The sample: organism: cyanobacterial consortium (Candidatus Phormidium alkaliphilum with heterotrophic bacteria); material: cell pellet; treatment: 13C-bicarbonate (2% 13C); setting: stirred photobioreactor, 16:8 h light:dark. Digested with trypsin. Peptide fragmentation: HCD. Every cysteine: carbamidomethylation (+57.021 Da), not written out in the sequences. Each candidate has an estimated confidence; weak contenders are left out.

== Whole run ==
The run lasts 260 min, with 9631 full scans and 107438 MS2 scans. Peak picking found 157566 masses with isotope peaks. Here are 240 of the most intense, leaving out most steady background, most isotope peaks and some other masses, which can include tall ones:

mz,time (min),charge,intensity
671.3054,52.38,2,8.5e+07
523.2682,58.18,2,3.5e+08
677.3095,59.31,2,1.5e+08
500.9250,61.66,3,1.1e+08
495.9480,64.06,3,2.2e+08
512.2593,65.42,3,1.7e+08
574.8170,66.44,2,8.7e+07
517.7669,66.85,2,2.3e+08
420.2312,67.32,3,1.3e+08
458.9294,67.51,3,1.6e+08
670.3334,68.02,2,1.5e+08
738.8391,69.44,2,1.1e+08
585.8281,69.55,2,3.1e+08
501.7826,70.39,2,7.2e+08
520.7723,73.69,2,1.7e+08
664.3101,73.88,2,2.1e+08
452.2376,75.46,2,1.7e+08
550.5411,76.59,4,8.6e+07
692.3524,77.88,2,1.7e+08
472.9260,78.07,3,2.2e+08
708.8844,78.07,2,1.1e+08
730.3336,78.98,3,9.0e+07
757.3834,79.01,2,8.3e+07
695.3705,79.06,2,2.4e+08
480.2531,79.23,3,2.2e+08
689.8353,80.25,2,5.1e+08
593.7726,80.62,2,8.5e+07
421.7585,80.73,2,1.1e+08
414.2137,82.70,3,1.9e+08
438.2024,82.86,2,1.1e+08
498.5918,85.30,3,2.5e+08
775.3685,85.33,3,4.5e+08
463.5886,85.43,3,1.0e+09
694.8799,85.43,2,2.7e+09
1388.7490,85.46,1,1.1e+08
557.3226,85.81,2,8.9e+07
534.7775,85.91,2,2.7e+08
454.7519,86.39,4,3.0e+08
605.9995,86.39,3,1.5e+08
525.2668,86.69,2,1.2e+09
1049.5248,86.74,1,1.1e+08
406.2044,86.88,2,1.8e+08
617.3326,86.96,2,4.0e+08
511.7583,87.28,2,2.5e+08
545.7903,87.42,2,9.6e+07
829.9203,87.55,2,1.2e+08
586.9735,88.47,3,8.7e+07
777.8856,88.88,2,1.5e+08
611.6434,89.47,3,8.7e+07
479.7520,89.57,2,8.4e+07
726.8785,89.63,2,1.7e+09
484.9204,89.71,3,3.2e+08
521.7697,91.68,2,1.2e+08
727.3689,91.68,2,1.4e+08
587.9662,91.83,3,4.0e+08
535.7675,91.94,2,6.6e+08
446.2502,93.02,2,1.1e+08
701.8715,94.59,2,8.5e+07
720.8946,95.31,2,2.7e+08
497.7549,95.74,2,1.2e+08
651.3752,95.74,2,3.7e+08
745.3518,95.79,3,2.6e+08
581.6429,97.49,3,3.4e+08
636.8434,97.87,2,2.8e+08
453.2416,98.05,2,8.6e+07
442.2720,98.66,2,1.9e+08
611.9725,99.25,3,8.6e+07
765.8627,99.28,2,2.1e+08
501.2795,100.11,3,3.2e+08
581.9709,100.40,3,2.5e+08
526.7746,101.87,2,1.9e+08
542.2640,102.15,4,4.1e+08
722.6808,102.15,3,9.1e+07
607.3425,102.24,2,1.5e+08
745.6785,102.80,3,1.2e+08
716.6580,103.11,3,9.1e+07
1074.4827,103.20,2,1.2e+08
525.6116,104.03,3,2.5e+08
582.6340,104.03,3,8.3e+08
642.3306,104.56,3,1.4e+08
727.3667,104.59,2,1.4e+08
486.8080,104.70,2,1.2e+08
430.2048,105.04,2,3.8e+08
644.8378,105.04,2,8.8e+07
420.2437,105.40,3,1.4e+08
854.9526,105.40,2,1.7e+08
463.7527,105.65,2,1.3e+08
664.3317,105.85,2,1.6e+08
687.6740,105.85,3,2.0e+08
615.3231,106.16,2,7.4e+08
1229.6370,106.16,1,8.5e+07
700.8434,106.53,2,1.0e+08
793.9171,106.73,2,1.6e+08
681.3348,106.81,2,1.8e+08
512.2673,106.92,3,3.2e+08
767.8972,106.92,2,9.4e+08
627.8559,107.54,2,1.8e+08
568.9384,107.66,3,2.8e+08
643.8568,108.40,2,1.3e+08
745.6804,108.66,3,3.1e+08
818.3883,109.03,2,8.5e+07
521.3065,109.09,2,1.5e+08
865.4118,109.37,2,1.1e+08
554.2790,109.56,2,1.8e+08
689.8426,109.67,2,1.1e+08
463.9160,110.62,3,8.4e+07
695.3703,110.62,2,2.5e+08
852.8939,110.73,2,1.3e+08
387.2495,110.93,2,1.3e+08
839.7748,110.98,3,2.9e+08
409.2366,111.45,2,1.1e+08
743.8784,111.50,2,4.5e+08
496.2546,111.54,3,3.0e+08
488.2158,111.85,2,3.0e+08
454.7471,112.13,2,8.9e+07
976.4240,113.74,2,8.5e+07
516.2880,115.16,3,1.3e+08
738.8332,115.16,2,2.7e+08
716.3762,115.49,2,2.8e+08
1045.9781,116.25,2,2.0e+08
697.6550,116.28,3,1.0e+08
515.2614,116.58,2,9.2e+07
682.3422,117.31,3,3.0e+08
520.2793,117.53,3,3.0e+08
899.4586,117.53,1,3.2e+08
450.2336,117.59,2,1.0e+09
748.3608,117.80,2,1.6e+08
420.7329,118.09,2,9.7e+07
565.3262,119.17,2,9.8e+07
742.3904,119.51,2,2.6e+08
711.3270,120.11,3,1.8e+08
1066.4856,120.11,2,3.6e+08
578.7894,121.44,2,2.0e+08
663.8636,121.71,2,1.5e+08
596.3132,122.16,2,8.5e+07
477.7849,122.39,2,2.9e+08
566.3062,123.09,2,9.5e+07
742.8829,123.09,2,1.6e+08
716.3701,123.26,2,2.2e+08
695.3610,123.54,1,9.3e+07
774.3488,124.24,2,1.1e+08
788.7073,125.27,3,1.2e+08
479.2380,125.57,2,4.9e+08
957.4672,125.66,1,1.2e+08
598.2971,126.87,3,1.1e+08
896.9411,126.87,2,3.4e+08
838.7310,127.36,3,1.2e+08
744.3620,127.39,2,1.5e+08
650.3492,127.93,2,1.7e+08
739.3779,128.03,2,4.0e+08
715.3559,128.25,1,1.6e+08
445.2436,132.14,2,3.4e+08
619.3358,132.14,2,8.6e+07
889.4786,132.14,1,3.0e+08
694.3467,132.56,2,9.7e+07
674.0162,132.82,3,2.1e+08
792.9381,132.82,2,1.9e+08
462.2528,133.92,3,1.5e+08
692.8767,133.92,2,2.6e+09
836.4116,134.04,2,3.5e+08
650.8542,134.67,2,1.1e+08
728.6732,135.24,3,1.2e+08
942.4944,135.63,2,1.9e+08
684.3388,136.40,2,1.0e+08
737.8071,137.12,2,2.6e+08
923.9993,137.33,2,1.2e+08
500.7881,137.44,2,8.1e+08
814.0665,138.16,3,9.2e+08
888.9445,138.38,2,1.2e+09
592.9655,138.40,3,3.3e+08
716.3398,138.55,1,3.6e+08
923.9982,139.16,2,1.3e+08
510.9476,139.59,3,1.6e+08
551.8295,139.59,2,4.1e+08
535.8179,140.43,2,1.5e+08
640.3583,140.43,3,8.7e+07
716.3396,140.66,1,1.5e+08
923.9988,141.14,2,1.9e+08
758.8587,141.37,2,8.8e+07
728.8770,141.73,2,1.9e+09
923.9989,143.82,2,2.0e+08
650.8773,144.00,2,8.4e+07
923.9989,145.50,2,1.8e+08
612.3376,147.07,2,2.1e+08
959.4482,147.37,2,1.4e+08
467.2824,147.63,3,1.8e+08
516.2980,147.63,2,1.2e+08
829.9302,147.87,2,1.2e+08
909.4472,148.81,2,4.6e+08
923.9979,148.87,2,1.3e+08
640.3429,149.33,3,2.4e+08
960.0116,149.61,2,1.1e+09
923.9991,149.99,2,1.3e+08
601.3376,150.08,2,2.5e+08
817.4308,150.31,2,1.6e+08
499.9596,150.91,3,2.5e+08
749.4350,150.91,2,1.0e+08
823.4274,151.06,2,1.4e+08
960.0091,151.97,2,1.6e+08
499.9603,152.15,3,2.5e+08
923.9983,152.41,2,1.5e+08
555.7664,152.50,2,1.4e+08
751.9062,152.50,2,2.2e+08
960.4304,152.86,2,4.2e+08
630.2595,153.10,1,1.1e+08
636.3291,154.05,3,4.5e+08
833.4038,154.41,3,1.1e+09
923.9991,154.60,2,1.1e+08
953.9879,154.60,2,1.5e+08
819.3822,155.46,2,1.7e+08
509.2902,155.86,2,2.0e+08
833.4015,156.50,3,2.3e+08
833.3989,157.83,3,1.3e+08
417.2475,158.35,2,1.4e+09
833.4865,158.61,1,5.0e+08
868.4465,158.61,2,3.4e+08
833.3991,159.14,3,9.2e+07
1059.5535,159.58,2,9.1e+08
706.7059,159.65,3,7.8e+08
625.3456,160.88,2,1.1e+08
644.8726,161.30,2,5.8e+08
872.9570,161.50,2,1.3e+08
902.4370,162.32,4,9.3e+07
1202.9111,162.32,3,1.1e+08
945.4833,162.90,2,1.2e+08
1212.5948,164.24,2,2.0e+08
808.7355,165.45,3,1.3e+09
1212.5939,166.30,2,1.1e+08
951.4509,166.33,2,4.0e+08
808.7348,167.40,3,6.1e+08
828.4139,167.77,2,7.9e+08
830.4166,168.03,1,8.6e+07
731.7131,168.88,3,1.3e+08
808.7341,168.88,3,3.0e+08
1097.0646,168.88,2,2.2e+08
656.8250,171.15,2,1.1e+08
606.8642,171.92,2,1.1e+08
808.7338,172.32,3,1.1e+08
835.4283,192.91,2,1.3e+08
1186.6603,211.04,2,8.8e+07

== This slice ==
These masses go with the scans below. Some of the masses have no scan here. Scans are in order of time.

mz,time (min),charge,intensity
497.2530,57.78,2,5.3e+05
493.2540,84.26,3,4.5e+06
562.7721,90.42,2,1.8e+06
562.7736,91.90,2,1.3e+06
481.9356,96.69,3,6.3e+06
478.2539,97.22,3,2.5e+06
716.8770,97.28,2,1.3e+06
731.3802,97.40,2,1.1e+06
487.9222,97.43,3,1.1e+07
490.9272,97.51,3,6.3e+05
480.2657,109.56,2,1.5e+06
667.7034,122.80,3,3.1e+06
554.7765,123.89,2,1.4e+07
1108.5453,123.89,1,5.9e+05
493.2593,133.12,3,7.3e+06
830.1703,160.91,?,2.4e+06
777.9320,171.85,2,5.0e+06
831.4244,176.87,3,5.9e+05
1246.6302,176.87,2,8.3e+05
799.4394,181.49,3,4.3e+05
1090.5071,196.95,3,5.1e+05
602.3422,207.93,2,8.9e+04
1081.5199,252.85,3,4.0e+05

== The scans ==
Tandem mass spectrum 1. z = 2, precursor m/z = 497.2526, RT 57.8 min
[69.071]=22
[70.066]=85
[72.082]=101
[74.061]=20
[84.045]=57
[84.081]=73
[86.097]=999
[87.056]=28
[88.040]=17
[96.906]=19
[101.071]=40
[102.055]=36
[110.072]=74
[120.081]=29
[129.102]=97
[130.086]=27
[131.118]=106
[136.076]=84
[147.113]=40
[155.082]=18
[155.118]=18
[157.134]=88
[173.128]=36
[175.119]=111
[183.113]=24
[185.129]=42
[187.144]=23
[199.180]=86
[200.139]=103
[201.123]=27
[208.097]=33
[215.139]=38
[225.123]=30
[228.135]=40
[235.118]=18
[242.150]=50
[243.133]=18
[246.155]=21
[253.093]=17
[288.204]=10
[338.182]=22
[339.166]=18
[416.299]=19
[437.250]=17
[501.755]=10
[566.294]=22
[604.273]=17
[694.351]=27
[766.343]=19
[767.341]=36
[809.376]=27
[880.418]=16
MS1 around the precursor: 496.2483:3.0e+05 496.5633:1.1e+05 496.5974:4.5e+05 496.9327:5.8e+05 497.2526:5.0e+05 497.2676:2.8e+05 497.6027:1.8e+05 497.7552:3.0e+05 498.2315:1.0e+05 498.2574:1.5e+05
Fragment ions: immonium L/I (86.097), y1 (175.119), immonium V (72.082), a2 (157.134), immonium Y (136.076), immonium E-H2O (84.045), b2 (185.129), immonium Q (101.071), immonium E (102.055), y5 (694.351), y6 (809.376), y4 (566.294), y2 (338.182), y5-NH3²⁺ (339.166), immonium D (88.040), y3 (437.250), y7 (880.418)
Sequences that fit: {"IADQEVYR": 0.99}

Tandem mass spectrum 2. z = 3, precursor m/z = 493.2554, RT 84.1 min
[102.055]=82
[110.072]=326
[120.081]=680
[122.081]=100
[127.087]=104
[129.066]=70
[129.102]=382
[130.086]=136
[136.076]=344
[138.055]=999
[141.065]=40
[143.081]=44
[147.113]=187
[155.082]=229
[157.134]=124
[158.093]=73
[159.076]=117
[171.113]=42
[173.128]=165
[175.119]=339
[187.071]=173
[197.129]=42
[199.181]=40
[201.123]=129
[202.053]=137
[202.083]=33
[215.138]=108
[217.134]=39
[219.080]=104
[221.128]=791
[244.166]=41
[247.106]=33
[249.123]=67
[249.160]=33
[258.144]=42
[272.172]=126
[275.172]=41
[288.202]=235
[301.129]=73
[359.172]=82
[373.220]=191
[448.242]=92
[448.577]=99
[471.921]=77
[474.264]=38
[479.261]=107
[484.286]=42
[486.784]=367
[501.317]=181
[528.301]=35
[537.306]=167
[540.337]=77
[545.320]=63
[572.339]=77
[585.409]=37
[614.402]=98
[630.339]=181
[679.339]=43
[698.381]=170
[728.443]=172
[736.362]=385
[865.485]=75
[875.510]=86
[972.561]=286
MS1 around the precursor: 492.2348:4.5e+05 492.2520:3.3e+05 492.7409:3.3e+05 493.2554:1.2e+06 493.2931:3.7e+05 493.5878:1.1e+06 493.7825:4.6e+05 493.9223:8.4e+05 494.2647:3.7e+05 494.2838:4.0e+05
Fragment ions: immonium F (120.081), y8²⁺ (486.784), y1 (175.119), y8 (972.561), b2-CH4SO (155.082), y3 (373.220), y4 (501.317), y11²⁺ (630.339), y6 (728.443), y9²⁺ (537.306), y2 (272.172), b2 (219.080), y5 (614.402), y7 (875.510), internal-PFN (359.172), immonium E (102.055), parent-CH4SO³⁺ (471.921), y1-NH3 (158.093), y4-NH3 (484.286), y9-H2O²⁺ (528.301)
Sequences that fit: {"AM[Oxidation]GETPFNLKTPR": 0.99}

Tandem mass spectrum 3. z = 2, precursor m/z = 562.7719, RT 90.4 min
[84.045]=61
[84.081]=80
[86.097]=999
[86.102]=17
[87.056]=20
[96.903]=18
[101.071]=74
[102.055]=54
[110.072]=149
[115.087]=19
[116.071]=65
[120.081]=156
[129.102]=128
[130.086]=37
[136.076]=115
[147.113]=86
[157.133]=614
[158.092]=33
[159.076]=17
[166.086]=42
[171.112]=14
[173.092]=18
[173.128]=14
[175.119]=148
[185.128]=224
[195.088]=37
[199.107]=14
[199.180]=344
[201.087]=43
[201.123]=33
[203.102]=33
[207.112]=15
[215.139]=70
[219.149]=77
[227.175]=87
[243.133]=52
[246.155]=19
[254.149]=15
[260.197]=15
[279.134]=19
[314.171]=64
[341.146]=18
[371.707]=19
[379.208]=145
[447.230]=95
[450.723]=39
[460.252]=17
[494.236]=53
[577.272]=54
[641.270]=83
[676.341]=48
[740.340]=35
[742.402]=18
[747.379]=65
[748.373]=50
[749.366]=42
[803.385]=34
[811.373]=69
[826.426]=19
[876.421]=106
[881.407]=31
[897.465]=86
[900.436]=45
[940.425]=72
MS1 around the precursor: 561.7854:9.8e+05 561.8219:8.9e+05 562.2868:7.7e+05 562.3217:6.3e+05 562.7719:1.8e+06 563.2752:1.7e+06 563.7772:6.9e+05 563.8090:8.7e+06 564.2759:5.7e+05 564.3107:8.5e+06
Fragment ions: immonium L/I (86.097), a2 (157.133), b2 (185.128), immonium F (120.081), y1 (175.119), y3 (379.208), y8-CH4SO (876.421), y5 (641.270), y8 (940.425), internal-IE-CO (215.139), y7 (811.373), y7-CH4SO (747.379), b3 (314.171), immonium E-H2O (84.045), y5-CH4SO (577.272), immonium E (102.055), y4 (494.236), internal-IE (243.133), y6-CH4SO (676.341), internal-EA (201.087), y6 (740.340), y1-NH3 (158.092), internal-EA-CO (173.092), internal-AV (171.112)
Sequences that fit: {"AIEAVM[Oxidation]DGFR": 0.99}

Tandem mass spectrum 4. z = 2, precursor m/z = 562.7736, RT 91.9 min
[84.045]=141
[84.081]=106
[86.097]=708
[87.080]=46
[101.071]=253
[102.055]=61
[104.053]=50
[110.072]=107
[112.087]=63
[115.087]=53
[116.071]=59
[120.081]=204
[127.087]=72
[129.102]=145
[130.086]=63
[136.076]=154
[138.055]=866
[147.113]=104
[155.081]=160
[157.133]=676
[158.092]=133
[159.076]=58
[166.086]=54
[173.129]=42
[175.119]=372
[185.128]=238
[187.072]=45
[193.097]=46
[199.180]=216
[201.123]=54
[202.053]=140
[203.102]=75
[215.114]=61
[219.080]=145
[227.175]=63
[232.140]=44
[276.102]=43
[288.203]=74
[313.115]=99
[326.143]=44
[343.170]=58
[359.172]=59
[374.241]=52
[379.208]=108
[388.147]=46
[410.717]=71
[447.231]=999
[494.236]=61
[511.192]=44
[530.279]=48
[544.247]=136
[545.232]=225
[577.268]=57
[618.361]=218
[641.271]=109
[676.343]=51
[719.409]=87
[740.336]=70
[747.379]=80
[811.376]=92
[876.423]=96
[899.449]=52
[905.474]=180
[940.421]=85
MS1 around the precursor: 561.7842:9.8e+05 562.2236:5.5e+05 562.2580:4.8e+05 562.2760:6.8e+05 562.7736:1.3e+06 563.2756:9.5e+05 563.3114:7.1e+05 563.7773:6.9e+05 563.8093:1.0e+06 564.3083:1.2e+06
Same precursor as scan 3. Shared peaks include scan 3's b2, y1, y3, y4, y5, y6, y7 and y8.
Fragment ions: immonium L/I (86.097), a2 (157.133), y1 (175.119), b2 (185.128), immonium F (120.081), immonium E-H2O (84.045), y1-NH3 (158.092), y5 (641.271), y3 (379.208), y8-CH4SO (876.423), y7 (811.376), y8 (940.421), y7-CH4SO (747.379), y6 (740.336), immonium R-NH3 (112.087), y4 (494.236), immonium E (102.055), y6-CH4SO (676.343), immonium M (104.053)
Sequences that fit: {"AIEAVM[Oxidation]DGFR": 0.99}
Probably co-isolated: AM[Oxidation]GETPFNLK (2+, m/z 562.28): y1 (147.113), b2 (219.080), b3 (276.102), y3 (374.241), y5 (618.361), y6 (719.409), y8 (905.474)

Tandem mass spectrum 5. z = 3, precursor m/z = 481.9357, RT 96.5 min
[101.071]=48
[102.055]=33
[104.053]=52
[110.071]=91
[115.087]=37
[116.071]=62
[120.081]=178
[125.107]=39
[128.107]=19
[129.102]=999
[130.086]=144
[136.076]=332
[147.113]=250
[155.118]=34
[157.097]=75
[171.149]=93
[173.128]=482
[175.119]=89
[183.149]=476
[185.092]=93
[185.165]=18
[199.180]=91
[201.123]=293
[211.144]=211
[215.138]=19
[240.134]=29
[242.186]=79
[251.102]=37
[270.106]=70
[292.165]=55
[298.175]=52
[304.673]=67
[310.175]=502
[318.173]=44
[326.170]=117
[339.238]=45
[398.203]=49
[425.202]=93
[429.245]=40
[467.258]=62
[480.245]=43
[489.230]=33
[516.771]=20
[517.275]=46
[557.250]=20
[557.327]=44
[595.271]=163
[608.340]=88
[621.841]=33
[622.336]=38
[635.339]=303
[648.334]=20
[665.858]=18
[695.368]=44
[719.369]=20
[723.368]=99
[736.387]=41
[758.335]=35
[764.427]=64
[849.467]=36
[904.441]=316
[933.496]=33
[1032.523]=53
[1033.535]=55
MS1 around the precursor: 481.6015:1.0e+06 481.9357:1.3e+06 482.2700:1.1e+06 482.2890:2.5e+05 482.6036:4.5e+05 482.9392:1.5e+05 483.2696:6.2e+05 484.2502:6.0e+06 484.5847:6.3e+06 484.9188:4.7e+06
Fragment ions: y1-H2O (129.102), y2 (310.175), a2 (173.128), internal-PI-CO (183.149), immonium Y (136.076), y8 (904.441), y5 (635.339), b2 (201.123), y1 (147.113), internal-PI (211.144), internal-PGDPID (595.271), y1-NH3 (130.086), internal-DPI (326.170), y3 (425.202), internal-SP (185.092), internal-PIKPGD (608.340), internal-IK (242.186), internal-SP-CO (157.097), internal-PGD (270.106), y2-H2O (292.165), b3 (298.175), internal-KPGD (398.203), y9²⁺ M+1 (517.275), internal-PIK (339.238), y5²⁺ (318.173), internal-PGDPI (480.245), y11²⁺ (621.841), internal-PIDY (489.230), y9²⁺ (516.771)
Sequences that fit: {"ISPIKPGDPIDYK as its M+1 isotope": 0.99}

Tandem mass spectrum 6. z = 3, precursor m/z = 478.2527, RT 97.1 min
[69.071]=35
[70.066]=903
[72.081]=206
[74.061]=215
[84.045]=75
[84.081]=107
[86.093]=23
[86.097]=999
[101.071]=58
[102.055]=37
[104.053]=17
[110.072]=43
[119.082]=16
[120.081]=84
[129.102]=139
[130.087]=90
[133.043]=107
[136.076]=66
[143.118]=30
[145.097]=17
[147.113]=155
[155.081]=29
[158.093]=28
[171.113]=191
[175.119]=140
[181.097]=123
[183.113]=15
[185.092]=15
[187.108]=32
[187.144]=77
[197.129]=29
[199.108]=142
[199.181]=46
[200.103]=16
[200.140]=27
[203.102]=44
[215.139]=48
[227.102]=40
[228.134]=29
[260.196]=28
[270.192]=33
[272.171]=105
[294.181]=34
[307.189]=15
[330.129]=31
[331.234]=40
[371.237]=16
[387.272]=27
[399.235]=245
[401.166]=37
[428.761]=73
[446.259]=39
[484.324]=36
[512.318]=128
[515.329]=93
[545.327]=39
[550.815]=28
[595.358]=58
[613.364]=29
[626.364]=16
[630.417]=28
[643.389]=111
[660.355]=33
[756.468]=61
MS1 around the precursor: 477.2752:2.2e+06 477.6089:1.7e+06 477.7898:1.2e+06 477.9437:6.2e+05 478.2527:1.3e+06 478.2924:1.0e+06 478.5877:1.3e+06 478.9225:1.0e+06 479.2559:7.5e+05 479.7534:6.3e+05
Fragment ions: immonium L/I (86.097), b3 (399.235), y1²⁺ (74.061), immonium V (72.081), y1 (147.113), y1-H2O (129.102), b4 (512.318), immonium K-NH3 (84.081), immonium C(cam) (133.043), y1-NH3 (130.087), internal-IT-CO (187.144), immonium E-H2O (84.045), b5-H2O (595.358), internal-IT (215.139), y3 (331.234), y5 (545.327), y4 (446.259), internal-DVDA (401.166), immonium E (102.055), a4 (484.324), y6 (660.355), b2 (270.192), internal-DVD (330.129), internal-IT-H2O (197.129), b5 (613.364), y2 (260.196), a3 (371.237), b5²⁺ (307.189)
Sequences that fit: {"RIEITCDVDAIK": 0.99}
Probably co-isolated: PTIQQLVR (2+, m/z 477.79): y1 (175.119), b2 (199.108), y3 (387.272), y4 (515.329), y5 (643.389), y6 (756.468)

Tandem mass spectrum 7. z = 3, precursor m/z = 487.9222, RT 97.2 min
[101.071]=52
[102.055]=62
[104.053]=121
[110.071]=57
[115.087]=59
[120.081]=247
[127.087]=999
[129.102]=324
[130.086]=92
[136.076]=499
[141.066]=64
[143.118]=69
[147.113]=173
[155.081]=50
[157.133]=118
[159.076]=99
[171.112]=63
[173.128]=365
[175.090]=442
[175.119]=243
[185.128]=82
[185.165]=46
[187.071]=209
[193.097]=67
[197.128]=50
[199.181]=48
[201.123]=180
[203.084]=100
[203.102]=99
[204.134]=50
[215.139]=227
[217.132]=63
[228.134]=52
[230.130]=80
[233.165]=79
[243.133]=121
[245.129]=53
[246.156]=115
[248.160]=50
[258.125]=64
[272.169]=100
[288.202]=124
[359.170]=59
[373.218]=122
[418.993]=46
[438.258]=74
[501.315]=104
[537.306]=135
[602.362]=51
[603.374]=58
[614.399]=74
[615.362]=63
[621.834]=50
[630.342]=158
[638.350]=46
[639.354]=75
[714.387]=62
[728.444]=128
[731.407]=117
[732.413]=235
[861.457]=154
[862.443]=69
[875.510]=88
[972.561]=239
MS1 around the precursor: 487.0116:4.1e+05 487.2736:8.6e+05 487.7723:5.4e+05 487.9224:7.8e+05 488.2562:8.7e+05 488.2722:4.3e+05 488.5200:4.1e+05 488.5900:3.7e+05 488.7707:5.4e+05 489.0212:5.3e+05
Compared with scan 2, the neutral mass is about 16.00 Da lighter. Recurring here: scan 2's y3, y4, y5, y6, y7, y8, y9²⁺ and y11²⁺. Moved by the same mass: scan 2's b2 to 203.084.
Fragment ions: a2 (175.090), immonium F (120.081), y1 (175.119), y8 (972.561), y11²⁺ (630.342), y9²⁺ (537.306), y6 (728.444), y3 (373.218), immonium M (104.053), y4 (501.315), b2 (203.084), y2 (272.169), y7 (875.510), y7²⁺ (438.258), y5 (614.399), immonium E (102.055), internal-PFN (359.170), y11-NH3²⁺ (621.834)
Sequences that fit: {"AMGETPFNLKTPR": 0.99}

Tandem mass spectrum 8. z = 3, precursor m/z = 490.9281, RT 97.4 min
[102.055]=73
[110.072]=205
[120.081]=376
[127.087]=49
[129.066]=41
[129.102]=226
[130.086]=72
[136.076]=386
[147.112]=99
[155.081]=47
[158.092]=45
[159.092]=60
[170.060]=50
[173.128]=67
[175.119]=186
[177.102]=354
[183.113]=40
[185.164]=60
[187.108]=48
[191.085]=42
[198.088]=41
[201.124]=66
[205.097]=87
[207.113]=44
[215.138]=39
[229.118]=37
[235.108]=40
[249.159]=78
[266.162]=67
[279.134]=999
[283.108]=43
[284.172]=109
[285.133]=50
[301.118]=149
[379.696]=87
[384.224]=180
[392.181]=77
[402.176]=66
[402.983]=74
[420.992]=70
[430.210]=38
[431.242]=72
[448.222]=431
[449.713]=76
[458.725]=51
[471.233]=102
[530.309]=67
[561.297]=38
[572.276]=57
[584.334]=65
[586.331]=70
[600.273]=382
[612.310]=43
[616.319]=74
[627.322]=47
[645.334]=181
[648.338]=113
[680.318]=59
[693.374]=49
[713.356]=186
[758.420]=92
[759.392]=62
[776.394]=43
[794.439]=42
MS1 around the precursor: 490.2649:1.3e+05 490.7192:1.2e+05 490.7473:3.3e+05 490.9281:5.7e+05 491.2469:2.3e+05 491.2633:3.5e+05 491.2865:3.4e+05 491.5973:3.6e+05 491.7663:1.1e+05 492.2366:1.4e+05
Fragment ions: b5 (600.273), immonium F (120.081), y1-H2O (129.102), immonium H (110.072), b6 (713.356), y5 (645.334), y2 (284.172), b4 (471.233), y1 (147.112), y6 (758.420), immonium E (102.055), y1-NH3 (130.086), y3 (431.242), y2-H2O (266.162), y4 (530.309), a5 (572.276), y5-H2O (627.322)
Sequences that fit: {"GREQELIDVFHK": 0.99}

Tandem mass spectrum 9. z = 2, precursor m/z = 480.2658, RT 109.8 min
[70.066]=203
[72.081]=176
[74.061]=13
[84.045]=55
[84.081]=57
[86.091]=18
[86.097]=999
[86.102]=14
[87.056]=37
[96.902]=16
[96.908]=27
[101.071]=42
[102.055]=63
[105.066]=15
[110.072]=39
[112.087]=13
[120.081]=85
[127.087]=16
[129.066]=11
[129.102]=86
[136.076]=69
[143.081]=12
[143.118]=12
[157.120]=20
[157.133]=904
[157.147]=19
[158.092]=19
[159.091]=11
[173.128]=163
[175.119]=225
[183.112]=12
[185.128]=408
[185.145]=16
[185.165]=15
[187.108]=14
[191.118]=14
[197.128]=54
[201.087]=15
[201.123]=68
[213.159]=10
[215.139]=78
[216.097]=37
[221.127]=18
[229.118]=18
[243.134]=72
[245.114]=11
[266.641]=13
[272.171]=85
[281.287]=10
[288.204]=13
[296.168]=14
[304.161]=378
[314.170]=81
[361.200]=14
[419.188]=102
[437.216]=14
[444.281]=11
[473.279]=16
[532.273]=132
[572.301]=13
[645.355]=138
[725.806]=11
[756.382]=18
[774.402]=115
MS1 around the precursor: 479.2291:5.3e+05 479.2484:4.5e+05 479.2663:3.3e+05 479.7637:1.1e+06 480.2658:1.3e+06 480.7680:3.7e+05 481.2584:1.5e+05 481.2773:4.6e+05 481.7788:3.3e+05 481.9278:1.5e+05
Fragment ions: immonium L/I (86.097), a2 (157.133), b2 (185.128), y2 (304.161), y1 (175.119), y5 (645.355), y4 (532.273), y6 (774.402), y3 (419.188), b3 (314.170), internal-LE-CO (215.139), internal-LE (243.134), internal-LD-CO (201.123), immonium E (102.055), immonium E-H2O (84.045), y1-NH3 (158.092), y6-H2O (756.382), internal-LD (229.118), immonium R-NH3 (112.087), y4²⁺ (266.641)
Sequences that fit: {"ALELLDER as its M+1 isotope": 0.99}

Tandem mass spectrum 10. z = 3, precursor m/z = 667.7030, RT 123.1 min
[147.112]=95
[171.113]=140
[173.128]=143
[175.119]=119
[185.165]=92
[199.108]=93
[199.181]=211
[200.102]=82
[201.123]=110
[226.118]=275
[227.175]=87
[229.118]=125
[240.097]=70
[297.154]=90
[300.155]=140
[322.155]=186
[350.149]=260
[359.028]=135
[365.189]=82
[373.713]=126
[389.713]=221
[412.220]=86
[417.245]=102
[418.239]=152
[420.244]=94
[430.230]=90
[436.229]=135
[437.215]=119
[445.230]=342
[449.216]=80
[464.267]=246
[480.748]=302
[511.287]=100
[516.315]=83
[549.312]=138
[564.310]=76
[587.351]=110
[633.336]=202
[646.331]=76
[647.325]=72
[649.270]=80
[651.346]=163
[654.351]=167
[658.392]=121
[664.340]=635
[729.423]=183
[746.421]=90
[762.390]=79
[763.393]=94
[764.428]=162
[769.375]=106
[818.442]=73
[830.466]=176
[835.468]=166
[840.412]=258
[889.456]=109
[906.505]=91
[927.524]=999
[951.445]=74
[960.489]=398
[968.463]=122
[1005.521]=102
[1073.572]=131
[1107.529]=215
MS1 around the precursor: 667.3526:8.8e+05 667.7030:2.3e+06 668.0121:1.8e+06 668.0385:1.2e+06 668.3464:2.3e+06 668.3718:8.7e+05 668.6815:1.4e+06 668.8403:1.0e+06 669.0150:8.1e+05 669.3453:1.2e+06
Fragment ions: y10 (927.524), b6 (664.340), b9 (960.489), b8²⁺ (445.230), b9²⁺ (480.748), internal-PQ (226.118), y10²⁺ (464.267), y8 (729.423), y9 (830.466), internal-AV (171.113), internal-ALD (300.155), b5 (549.312), b4 (436.229), b10 (1073.572), internal-LD (229.118), y7 (658.392), internal-HALD (437.215), y6 (587.351), y2-NH3 (201.123), b8 (889.456), y4 (417.245), internal-PTAAAV (511.287), y1 (147.112), internal-PT (199.108), internal-PQA (297.154), internal-PTAAA (412.220), y5 (516.315), b3 (365.189), internal-QA (200.102), b6-H2O (646.331)
Sequences that fit: {"NIHALDPQAIPTAAAVQAAK as its M+1 isotope": 0.99}

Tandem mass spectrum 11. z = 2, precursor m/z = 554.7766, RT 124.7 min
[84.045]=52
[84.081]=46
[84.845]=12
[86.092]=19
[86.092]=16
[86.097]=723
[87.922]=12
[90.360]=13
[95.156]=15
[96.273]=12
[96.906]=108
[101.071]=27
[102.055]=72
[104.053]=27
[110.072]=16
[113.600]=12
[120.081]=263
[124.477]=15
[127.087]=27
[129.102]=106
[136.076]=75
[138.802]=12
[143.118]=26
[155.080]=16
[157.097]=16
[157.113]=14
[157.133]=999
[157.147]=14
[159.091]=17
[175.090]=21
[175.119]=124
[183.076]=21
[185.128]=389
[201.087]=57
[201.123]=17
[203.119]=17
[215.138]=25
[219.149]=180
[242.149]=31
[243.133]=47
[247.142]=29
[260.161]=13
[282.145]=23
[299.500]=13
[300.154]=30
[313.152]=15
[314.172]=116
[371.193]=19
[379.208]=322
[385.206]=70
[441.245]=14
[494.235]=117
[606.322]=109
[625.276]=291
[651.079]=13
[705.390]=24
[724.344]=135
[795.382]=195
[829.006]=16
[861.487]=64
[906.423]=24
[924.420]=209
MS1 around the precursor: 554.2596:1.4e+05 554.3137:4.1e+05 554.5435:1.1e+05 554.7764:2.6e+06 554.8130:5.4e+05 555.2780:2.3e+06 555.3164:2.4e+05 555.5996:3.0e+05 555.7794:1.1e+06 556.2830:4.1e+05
Against scan 3, the neutral mass is about 15.99 Da lighter. Recurring here: scan 3's b2, b3, y1, y3 and y4. Shifted by that mass: scan 3's y5 to 625.276, y6 to 724.344, y7 to 795.382, y8 to 924.420.
Fragment ions: a2 (157.133), immonium L/I (86.097), b2 (185.128), y3 (379.208), y5 (625.276), immonium F (120.081), y8 (924.420), y7 (795.382), y6 (724.344), y1 (175.119), y4 (494.235), b3 (314.172), immonium E (102.055), b4 (385.206), internal-EA (201.087), immonium E-H2O (84.045), internal-IE (243.133), internal-EAV (300.154), immonium M (104.053), internal-IE-CO (215.138), internal-EAV-H2O (282.145), internal-EA-H2O (183.076)
Sequences that fit: {"AIEAVMDGFR": 0.99}

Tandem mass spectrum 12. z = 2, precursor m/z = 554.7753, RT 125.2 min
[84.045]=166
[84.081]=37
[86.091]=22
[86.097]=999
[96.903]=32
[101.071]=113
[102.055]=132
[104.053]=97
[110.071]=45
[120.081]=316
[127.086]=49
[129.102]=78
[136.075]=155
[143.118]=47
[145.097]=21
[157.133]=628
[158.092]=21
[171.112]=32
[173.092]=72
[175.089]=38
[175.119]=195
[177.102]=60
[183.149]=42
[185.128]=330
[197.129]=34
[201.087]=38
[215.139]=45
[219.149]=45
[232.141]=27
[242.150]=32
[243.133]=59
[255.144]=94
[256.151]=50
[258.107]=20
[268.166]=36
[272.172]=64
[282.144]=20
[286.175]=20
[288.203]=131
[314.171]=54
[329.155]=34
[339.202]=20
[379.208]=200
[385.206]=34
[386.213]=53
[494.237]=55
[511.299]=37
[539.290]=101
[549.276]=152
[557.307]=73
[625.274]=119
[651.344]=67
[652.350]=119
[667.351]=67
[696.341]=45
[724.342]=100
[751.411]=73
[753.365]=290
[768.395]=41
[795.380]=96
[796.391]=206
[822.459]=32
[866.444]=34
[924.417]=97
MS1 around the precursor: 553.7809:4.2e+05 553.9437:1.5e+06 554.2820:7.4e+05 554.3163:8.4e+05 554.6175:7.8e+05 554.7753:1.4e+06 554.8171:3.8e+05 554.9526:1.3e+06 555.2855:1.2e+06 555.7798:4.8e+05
Same precursor as scan 11. Recurring here: that scan's b4, y1, y3, y4, y5, y6, y7 and y8.
Fragment ions: immonium L/I (86.097), a2 (157.133), b2 (185.128), immonium F (120.081), y3 (379.208), y1 (175.119), immonium E-H2O (84.045), immonium E (102.055), y5 (625.274), y6 (724.342), y8 (924.417), immonium M (104.053), y7 (795.380), internal-EA-CO (173.092), internal-IE (243.133), y4 (494.237), b3 (314.171), internal-AV-CO (143.118), internal-IE-CO (215.139), internal-EA (201.087), b4 (385.206), internal-AV (171.112), y1-NH3 (158.092), a3 (286.175)
Sequences that fit: {"AIEAVMDGFR": 0.99}

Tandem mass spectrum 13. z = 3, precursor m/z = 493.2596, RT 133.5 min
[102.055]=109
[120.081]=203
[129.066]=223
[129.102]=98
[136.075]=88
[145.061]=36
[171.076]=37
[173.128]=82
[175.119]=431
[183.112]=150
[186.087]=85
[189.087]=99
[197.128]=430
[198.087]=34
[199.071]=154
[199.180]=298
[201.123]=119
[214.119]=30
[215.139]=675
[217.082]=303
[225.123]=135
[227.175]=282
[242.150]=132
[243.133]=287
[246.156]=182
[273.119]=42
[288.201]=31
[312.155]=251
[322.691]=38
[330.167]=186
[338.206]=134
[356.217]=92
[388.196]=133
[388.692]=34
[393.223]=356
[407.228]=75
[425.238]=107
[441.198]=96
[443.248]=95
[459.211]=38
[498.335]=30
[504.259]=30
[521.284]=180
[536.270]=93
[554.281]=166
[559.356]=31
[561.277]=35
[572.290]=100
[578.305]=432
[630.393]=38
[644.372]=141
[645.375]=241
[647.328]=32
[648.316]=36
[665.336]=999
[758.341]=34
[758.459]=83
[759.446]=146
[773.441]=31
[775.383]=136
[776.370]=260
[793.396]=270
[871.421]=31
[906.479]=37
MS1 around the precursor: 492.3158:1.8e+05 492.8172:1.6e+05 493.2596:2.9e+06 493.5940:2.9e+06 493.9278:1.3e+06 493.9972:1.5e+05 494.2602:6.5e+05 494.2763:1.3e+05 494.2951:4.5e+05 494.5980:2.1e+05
Fragment ions: y6 (665.336), a2 (215.139), y5 (578.305), y1 (175.119), y3 (393.223), internal-SE (217.082), internal-IL-CO (199.180), b2 (243.133), internal-IL (227.175), y7 (793.396), y7-NH3 (776.370), internal-LSE-H2O (312.155), immonium F (120.081), internal-LSE (330.167), y2 (246.156), y4 (521.284), b5-H2O (554.281), internal-SE-H2O (199.071), internal-LS-H2O (183.112), y7-H2O (775.383), b2-H2O (225.123), b3-H2O (338.206), y7-H2O²⁺ (388.196), internal-IQ (242.150), internal-LS (201.123), a1 (102.055), b4-H2O (425.238), b5 (572.290), internal-SE-CO (189.087), b4 (443.248), b3 (356.217), internal-GQ (186.087), internal-LS-CO (173.128), internal-QSG (273.119), y8 (906.479), y6-NH3 (648.316), internal-SG (145.061), y5-NH3 (561.277), y7-NH3²⁺ (388.692), y6-H2O (647.328), y4-NH3 (504.259)
Sequences that fit: {"EILSEIQSGQFAR": 0.99}

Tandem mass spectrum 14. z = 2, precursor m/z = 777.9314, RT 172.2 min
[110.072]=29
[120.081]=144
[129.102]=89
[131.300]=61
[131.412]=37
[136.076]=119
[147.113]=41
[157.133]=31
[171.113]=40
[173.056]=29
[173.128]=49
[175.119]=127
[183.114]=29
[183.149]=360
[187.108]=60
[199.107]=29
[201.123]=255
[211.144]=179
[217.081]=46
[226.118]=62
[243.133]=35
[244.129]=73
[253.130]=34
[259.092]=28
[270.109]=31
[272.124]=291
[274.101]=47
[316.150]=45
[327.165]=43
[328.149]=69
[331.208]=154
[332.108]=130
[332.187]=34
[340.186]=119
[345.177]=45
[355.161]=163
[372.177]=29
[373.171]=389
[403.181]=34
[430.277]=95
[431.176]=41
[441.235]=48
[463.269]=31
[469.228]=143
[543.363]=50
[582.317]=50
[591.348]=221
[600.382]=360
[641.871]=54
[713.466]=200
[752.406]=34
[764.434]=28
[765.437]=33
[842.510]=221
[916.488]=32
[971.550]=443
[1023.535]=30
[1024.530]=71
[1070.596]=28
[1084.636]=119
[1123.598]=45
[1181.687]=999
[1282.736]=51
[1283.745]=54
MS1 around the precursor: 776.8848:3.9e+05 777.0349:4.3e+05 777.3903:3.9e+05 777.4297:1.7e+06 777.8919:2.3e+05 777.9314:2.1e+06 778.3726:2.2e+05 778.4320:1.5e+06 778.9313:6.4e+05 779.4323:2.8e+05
Fragment ions: y6 (600.382), y8 (842.510), y7 (713.466), y3 (331.208), y1 (175.119), y4 (430.277), y5 (543.363), b3 (274.101), b2 (173.056)
Sequences that fit: {"GDTTPIQEIGIVGVR": 0.99}

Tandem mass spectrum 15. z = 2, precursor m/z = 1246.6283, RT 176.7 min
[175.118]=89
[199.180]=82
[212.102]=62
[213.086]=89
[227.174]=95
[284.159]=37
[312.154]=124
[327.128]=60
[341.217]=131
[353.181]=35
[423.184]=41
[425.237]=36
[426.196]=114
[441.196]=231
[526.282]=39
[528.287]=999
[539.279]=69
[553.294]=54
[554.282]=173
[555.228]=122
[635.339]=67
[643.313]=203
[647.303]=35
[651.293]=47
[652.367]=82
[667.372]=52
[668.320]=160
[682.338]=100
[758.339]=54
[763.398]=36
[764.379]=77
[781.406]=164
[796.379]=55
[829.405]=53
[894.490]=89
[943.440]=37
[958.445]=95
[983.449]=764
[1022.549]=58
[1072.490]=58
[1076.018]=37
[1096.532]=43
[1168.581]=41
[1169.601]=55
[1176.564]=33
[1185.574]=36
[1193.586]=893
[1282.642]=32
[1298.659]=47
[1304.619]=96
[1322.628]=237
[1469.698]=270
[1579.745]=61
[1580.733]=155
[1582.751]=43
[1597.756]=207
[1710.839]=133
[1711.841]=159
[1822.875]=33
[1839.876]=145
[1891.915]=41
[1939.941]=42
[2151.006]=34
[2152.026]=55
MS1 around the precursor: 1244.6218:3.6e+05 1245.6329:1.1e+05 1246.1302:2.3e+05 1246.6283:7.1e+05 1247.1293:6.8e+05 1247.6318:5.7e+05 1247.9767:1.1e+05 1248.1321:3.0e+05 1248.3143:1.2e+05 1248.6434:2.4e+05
Fragment ions: y4 (528.287), y10 (1193.586), y8 (983.449), y12 (1469.698), y11 (1322.628), internal-PDVE (441.196), y13 (1597.756), y5 (643.313), internal-PDVEI (554.282), b7 (781.406), y14 M+1 (1711.841), y13-NH3 (1580.733), y15 (1839.876), y14 (1710.839), b3 (341.217), internal-PDV (312.154), internal-NPDV (426.196), internal-PDVEIQ (682.338), y11-H2O (1304.619), b2 (227.174), internal-PD (213.086), b8 (894.490), y1 (175.118), a2 (199.180), b6 (652.367), b7-NH3 (764.379), b6-NH3 (635.339), internal-NP (212.102), y13-H2O (1579.745), internal-NPD (327.128), b9 (1022.549), y6 (758.339), b5 (553.294), b11 (1298.659), y9 (1096.532), y18²⁺ (1076.018), b7-H2O (763.398), y10-NH3 (1176.564)
Sequences that fit: {"LINPDVEIQFEPLPQDDPQQR as its M+1 isotope": 0.99}

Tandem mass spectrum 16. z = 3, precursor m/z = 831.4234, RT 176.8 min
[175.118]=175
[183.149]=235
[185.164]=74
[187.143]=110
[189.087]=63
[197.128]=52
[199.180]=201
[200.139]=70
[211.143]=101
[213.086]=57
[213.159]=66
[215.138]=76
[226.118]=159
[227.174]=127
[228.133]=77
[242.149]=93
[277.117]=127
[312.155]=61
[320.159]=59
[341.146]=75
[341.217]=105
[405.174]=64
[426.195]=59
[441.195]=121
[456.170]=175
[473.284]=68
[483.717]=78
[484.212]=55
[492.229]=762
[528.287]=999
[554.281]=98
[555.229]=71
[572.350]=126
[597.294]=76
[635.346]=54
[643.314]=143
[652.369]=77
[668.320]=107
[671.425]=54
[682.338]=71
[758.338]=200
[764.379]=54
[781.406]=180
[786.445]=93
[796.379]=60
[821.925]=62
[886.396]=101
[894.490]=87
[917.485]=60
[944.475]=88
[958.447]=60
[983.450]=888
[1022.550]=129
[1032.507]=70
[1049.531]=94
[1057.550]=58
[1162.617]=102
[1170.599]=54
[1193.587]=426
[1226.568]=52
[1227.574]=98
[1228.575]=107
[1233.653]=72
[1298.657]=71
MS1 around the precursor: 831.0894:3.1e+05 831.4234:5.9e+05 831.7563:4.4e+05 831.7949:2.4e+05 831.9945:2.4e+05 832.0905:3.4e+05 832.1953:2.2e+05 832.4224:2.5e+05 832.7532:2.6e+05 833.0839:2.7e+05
Fragment ions: y4 (528.287), y8 (983.450), y8²⁺ (492.229), y10 (1193.587), internal-PL-CO (183.149), a2 (199.180), y6 (758.338), b7 (781.406), y1 (175.118), internal-PQDD (456.170), internal-PQ (226.118), y5 (643.314), b9 (1022.550), b2 (227.174), internal-FE (277.117), internal-PDVE (441.195), b3 (341.217), internal-PL (211.143), y7 (886.396), internal-PDVEI (554.281), internal-IQ (242.149), b8 (894.490), y8-NH3²⁺ (483.717), b6 (652.369), internal-IN (228.133), y10²⁺ (597.294), internal-PQD (341.146), b11 (1298.657), internal-PDVEIQ (682.338), internal-IN-CO (200.139), internal-QFE (405.174), internal-PDV (312.155), internal-NPDV (426.195), internal-PD (213.086), b7-NH3 (764.379)
Sequences that fit: {"LINPDVEIQFEPLPQDDPQQR as its M+1 isotope": 0.99}

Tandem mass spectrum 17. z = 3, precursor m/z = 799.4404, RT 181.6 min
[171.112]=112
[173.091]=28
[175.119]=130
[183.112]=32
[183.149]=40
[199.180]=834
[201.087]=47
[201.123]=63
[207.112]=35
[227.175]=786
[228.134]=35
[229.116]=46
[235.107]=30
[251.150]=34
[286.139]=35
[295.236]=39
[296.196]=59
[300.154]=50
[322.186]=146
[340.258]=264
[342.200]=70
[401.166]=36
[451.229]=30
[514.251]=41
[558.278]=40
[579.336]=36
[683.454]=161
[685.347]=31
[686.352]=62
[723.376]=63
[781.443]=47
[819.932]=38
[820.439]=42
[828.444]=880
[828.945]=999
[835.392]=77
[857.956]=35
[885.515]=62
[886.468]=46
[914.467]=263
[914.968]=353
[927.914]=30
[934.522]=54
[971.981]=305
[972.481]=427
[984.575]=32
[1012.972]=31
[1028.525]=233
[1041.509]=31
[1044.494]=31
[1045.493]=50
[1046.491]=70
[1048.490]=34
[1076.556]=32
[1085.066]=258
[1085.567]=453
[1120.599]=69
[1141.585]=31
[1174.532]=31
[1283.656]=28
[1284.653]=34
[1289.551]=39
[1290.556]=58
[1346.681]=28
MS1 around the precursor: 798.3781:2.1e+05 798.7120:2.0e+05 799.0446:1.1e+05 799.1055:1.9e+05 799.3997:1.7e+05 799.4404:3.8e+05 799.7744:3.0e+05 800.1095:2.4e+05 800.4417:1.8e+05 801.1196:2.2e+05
Fragment ions: y15²⁺ M+1 (828.945), y15²⁺ (828.444), a2 (199.180), b2 (227.175), y20²⁺ M+1 (1085.567), y18²⁺ M+1 (972.481), y17²⁺ M+1 (914.968), y18²⁺ (971.981), b3 (340.258), y17²⁺ (914.467), y20²⁺ (1085.066), y19²⁺ (1028.525), y2 (322.186), y1 (175.119), internal-IG (171.112), y7 (835.392), internal-LLD (342.200), internal-LD-CO (201.123), y13²⁺ (723.376), y12-NH3²⁺ (686.352), internal-LD (229.116), y15-NH3²⁺ M+1 (820.439), y15-NH3²⁺ (819.932), internal-LDGD (401.166), internal-GAV (228.134), internal-LDG (286.139), y20-NH3²⁺ (1076.556), y3 (451.229)
Sequences that fit: {"IILLDGDPIGAVNRIPTGEEFR as its M+1 isotope": 0.90}

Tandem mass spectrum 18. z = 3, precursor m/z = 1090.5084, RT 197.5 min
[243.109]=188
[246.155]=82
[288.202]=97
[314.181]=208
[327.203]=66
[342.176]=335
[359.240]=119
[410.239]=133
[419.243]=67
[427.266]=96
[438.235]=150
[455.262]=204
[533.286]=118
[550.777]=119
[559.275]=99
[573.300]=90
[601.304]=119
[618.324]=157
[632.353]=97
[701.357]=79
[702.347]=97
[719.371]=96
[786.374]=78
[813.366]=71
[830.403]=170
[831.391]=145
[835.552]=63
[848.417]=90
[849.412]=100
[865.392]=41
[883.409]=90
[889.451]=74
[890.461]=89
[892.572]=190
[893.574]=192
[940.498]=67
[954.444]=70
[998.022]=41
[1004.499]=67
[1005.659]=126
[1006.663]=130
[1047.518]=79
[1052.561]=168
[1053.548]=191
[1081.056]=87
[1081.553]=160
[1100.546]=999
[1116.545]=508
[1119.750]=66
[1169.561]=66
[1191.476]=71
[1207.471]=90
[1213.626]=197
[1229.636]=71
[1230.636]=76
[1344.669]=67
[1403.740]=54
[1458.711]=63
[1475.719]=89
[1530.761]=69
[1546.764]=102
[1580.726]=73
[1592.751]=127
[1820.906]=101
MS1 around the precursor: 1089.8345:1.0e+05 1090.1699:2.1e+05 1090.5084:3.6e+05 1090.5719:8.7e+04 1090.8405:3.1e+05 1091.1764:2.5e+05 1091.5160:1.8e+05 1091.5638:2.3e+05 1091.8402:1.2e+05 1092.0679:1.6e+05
Fragment ions: nothing assigned
Sequences that fit: no reliable match

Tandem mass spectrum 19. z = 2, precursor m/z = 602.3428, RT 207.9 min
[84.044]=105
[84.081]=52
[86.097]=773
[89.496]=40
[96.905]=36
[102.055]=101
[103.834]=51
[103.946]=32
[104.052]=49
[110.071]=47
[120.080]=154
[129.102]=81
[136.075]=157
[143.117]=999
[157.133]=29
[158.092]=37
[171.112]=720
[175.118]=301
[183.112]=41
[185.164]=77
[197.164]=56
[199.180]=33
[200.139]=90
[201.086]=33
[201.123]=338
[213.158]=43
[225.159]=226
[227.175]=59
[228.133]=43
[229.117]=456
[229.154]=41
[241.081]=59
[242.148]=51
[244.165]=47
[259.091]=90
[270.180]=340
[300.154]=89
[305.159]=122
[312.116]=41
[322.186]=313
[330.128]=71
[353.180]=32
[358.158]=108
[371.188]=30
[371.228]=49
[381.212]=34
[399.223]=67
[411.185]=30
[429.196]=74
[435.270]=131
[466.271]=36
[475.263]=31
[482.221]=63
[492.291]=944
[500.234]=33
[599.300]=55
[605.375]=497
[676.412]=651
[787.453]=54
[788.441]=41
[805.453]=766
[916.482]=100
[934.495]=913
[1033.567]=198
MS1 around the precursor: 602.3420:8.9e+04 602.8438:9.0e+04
Fragment ions: a2 (143.117), y4 (492.291), y8 (934.495), immonium L/I (86.097), y7 (805.453), b2 (171.112), y6 (676.412), y5 (605.375), internal-VE (229.117), b3 (270.180), internal-VE-CO (201.123), y2 (322.186), y1 (175.118), y9 (1033.567), immonium F (120.080), y3 (435.270), y2-NH3 (305.159), internal-VEE (358.158), immonium E-H2O (84.044), immonium E (102.055), y8-H2O (916.482), internal-EE (259.091), internal-LV-CO (185.164), internal-VEEA (429.196), internal-EEA (330.128), b4 (399.223), internal-EE-H2O (241.081), b6 (599.300), internal-ALG (242.148), a4 (371.228), internal-LV (213.158), internal-EEA-H2O (312.116), y1-NH3 (158.092), b4-H2O (381.212), internal-EA (201.086), y4-NH3 (475.263), internal-EALG (371.188)
Sequences that fit: {"GLVEEALGIFR": 0.99}

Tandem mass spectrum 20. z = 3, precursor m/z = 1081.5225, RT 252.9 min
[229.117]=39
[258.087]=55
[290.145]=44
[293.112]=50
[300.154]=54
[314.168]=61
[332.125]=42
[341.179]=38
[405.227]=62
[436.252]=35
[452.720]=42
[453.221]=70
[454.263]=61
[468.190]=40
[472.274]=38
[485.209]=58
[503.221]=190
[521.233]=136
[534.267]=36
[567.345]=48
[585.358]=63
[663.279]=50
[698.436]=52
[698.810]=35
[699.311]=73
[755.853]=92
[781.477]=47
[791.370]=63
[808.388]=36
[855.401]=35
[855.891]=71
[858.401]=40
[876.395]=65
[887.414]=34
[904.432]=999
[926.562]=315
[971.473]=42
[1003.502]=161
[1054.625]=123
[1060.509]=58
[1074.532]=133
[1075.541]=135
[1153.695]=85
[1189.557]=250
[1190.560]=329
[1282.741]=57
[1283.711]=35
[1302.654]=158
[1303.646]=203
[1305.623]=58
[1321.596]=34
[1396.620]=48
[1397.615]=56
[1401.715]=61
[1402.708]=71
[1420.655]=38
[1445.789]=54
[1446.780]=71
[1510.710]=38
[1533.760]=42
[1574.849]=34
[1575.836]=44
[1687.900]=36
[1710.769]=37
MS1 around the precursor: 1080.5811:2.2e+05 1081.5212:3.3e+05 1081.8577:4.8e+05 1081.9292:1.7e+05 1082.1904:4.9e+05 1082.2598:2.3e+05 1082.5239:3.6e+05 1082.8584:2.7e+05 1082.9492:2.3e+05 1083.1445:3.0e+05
Fragment ions: y7 (904.432), y10 M+1 (1190.560), y10 (1189.557), y11 M+1 (1303.646), b6-H2O (503.221), y8 (1003.502), y11 (1302.654), b6 (521.233), y9 M+1 (1075.541), y9 (1074.532), y12 M+1 (1402.708), y7²⁺ M+1 (453.221), y3 (405.227), y12 (1401.715), internal-LAE (314.168), b13 M+1 (1397.615), internal-PC (258.087), internal-IDA (300.154), internal-PCYLE (663.279), b13 (1396.620), internal-AEM (332.125), y7²⁺ (452.720), y15-NH3²⁺ (858.401), internal-ID (229.117), y4 (534.267), y7-NH3 (887.414)
Sequences that fit: {"GTSFGAPCYLENVLAEMVIDAVPCIEMVR as its M+1 isotope": 0.85, "something unlisted": 0.15}

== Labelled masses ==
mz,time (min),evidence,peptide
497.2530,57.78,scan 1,IADQEVYR
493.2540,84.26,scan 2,AM[Oxidation]GETPFNLKTPR
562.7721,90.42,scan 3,AIEAVM[Oxidation]DGFR
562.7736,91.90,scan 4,AIEAVM[Oxidation]DGFR
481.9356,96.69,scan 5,ISPIKPGDPIDYK as its M+1 isotope
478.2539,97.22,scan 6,RIEITCDVDAIK
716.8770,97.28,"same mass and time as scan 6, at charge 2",RIEITCDVDAIK
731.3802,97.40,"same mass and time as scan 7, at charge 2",AMGETPFNLKTPR
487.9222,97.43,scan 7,AMGETPFNLKTPR
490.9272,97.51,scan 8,GREQELIDVFHK
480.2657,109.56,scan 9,ALELLDER as its M+1 isotope
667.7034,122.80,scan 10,NIHALDPQAIPTAAAVQAAK as its M+1 isotope
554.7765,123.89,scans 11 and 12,AIEAVMDGFR
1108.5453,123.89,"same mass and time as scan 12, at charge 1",AIEAVMDGFR
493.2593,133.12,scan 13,EILSEIQSGQFAR
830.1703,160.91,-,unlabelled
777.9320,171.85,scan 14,GDTTPIQEIGIVGVR
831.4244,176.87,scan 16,LINPDVEIQFEPLPQDDPQQR as its M+1 isotope
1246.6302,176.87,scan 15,LINPDVEIQFEPLPQDDPQQR as its M+1 isotope
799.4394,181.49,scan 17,IILLDGDPIGAVNRIPTGEEFR as its M+1 isotope
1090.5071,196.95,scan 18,unlabelled
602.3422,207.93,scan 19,GLVEEALGIFR
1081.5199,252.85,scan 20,GTSFGAPCYLENVLAEMVIDAVPCIEMVR as its M+1 isotope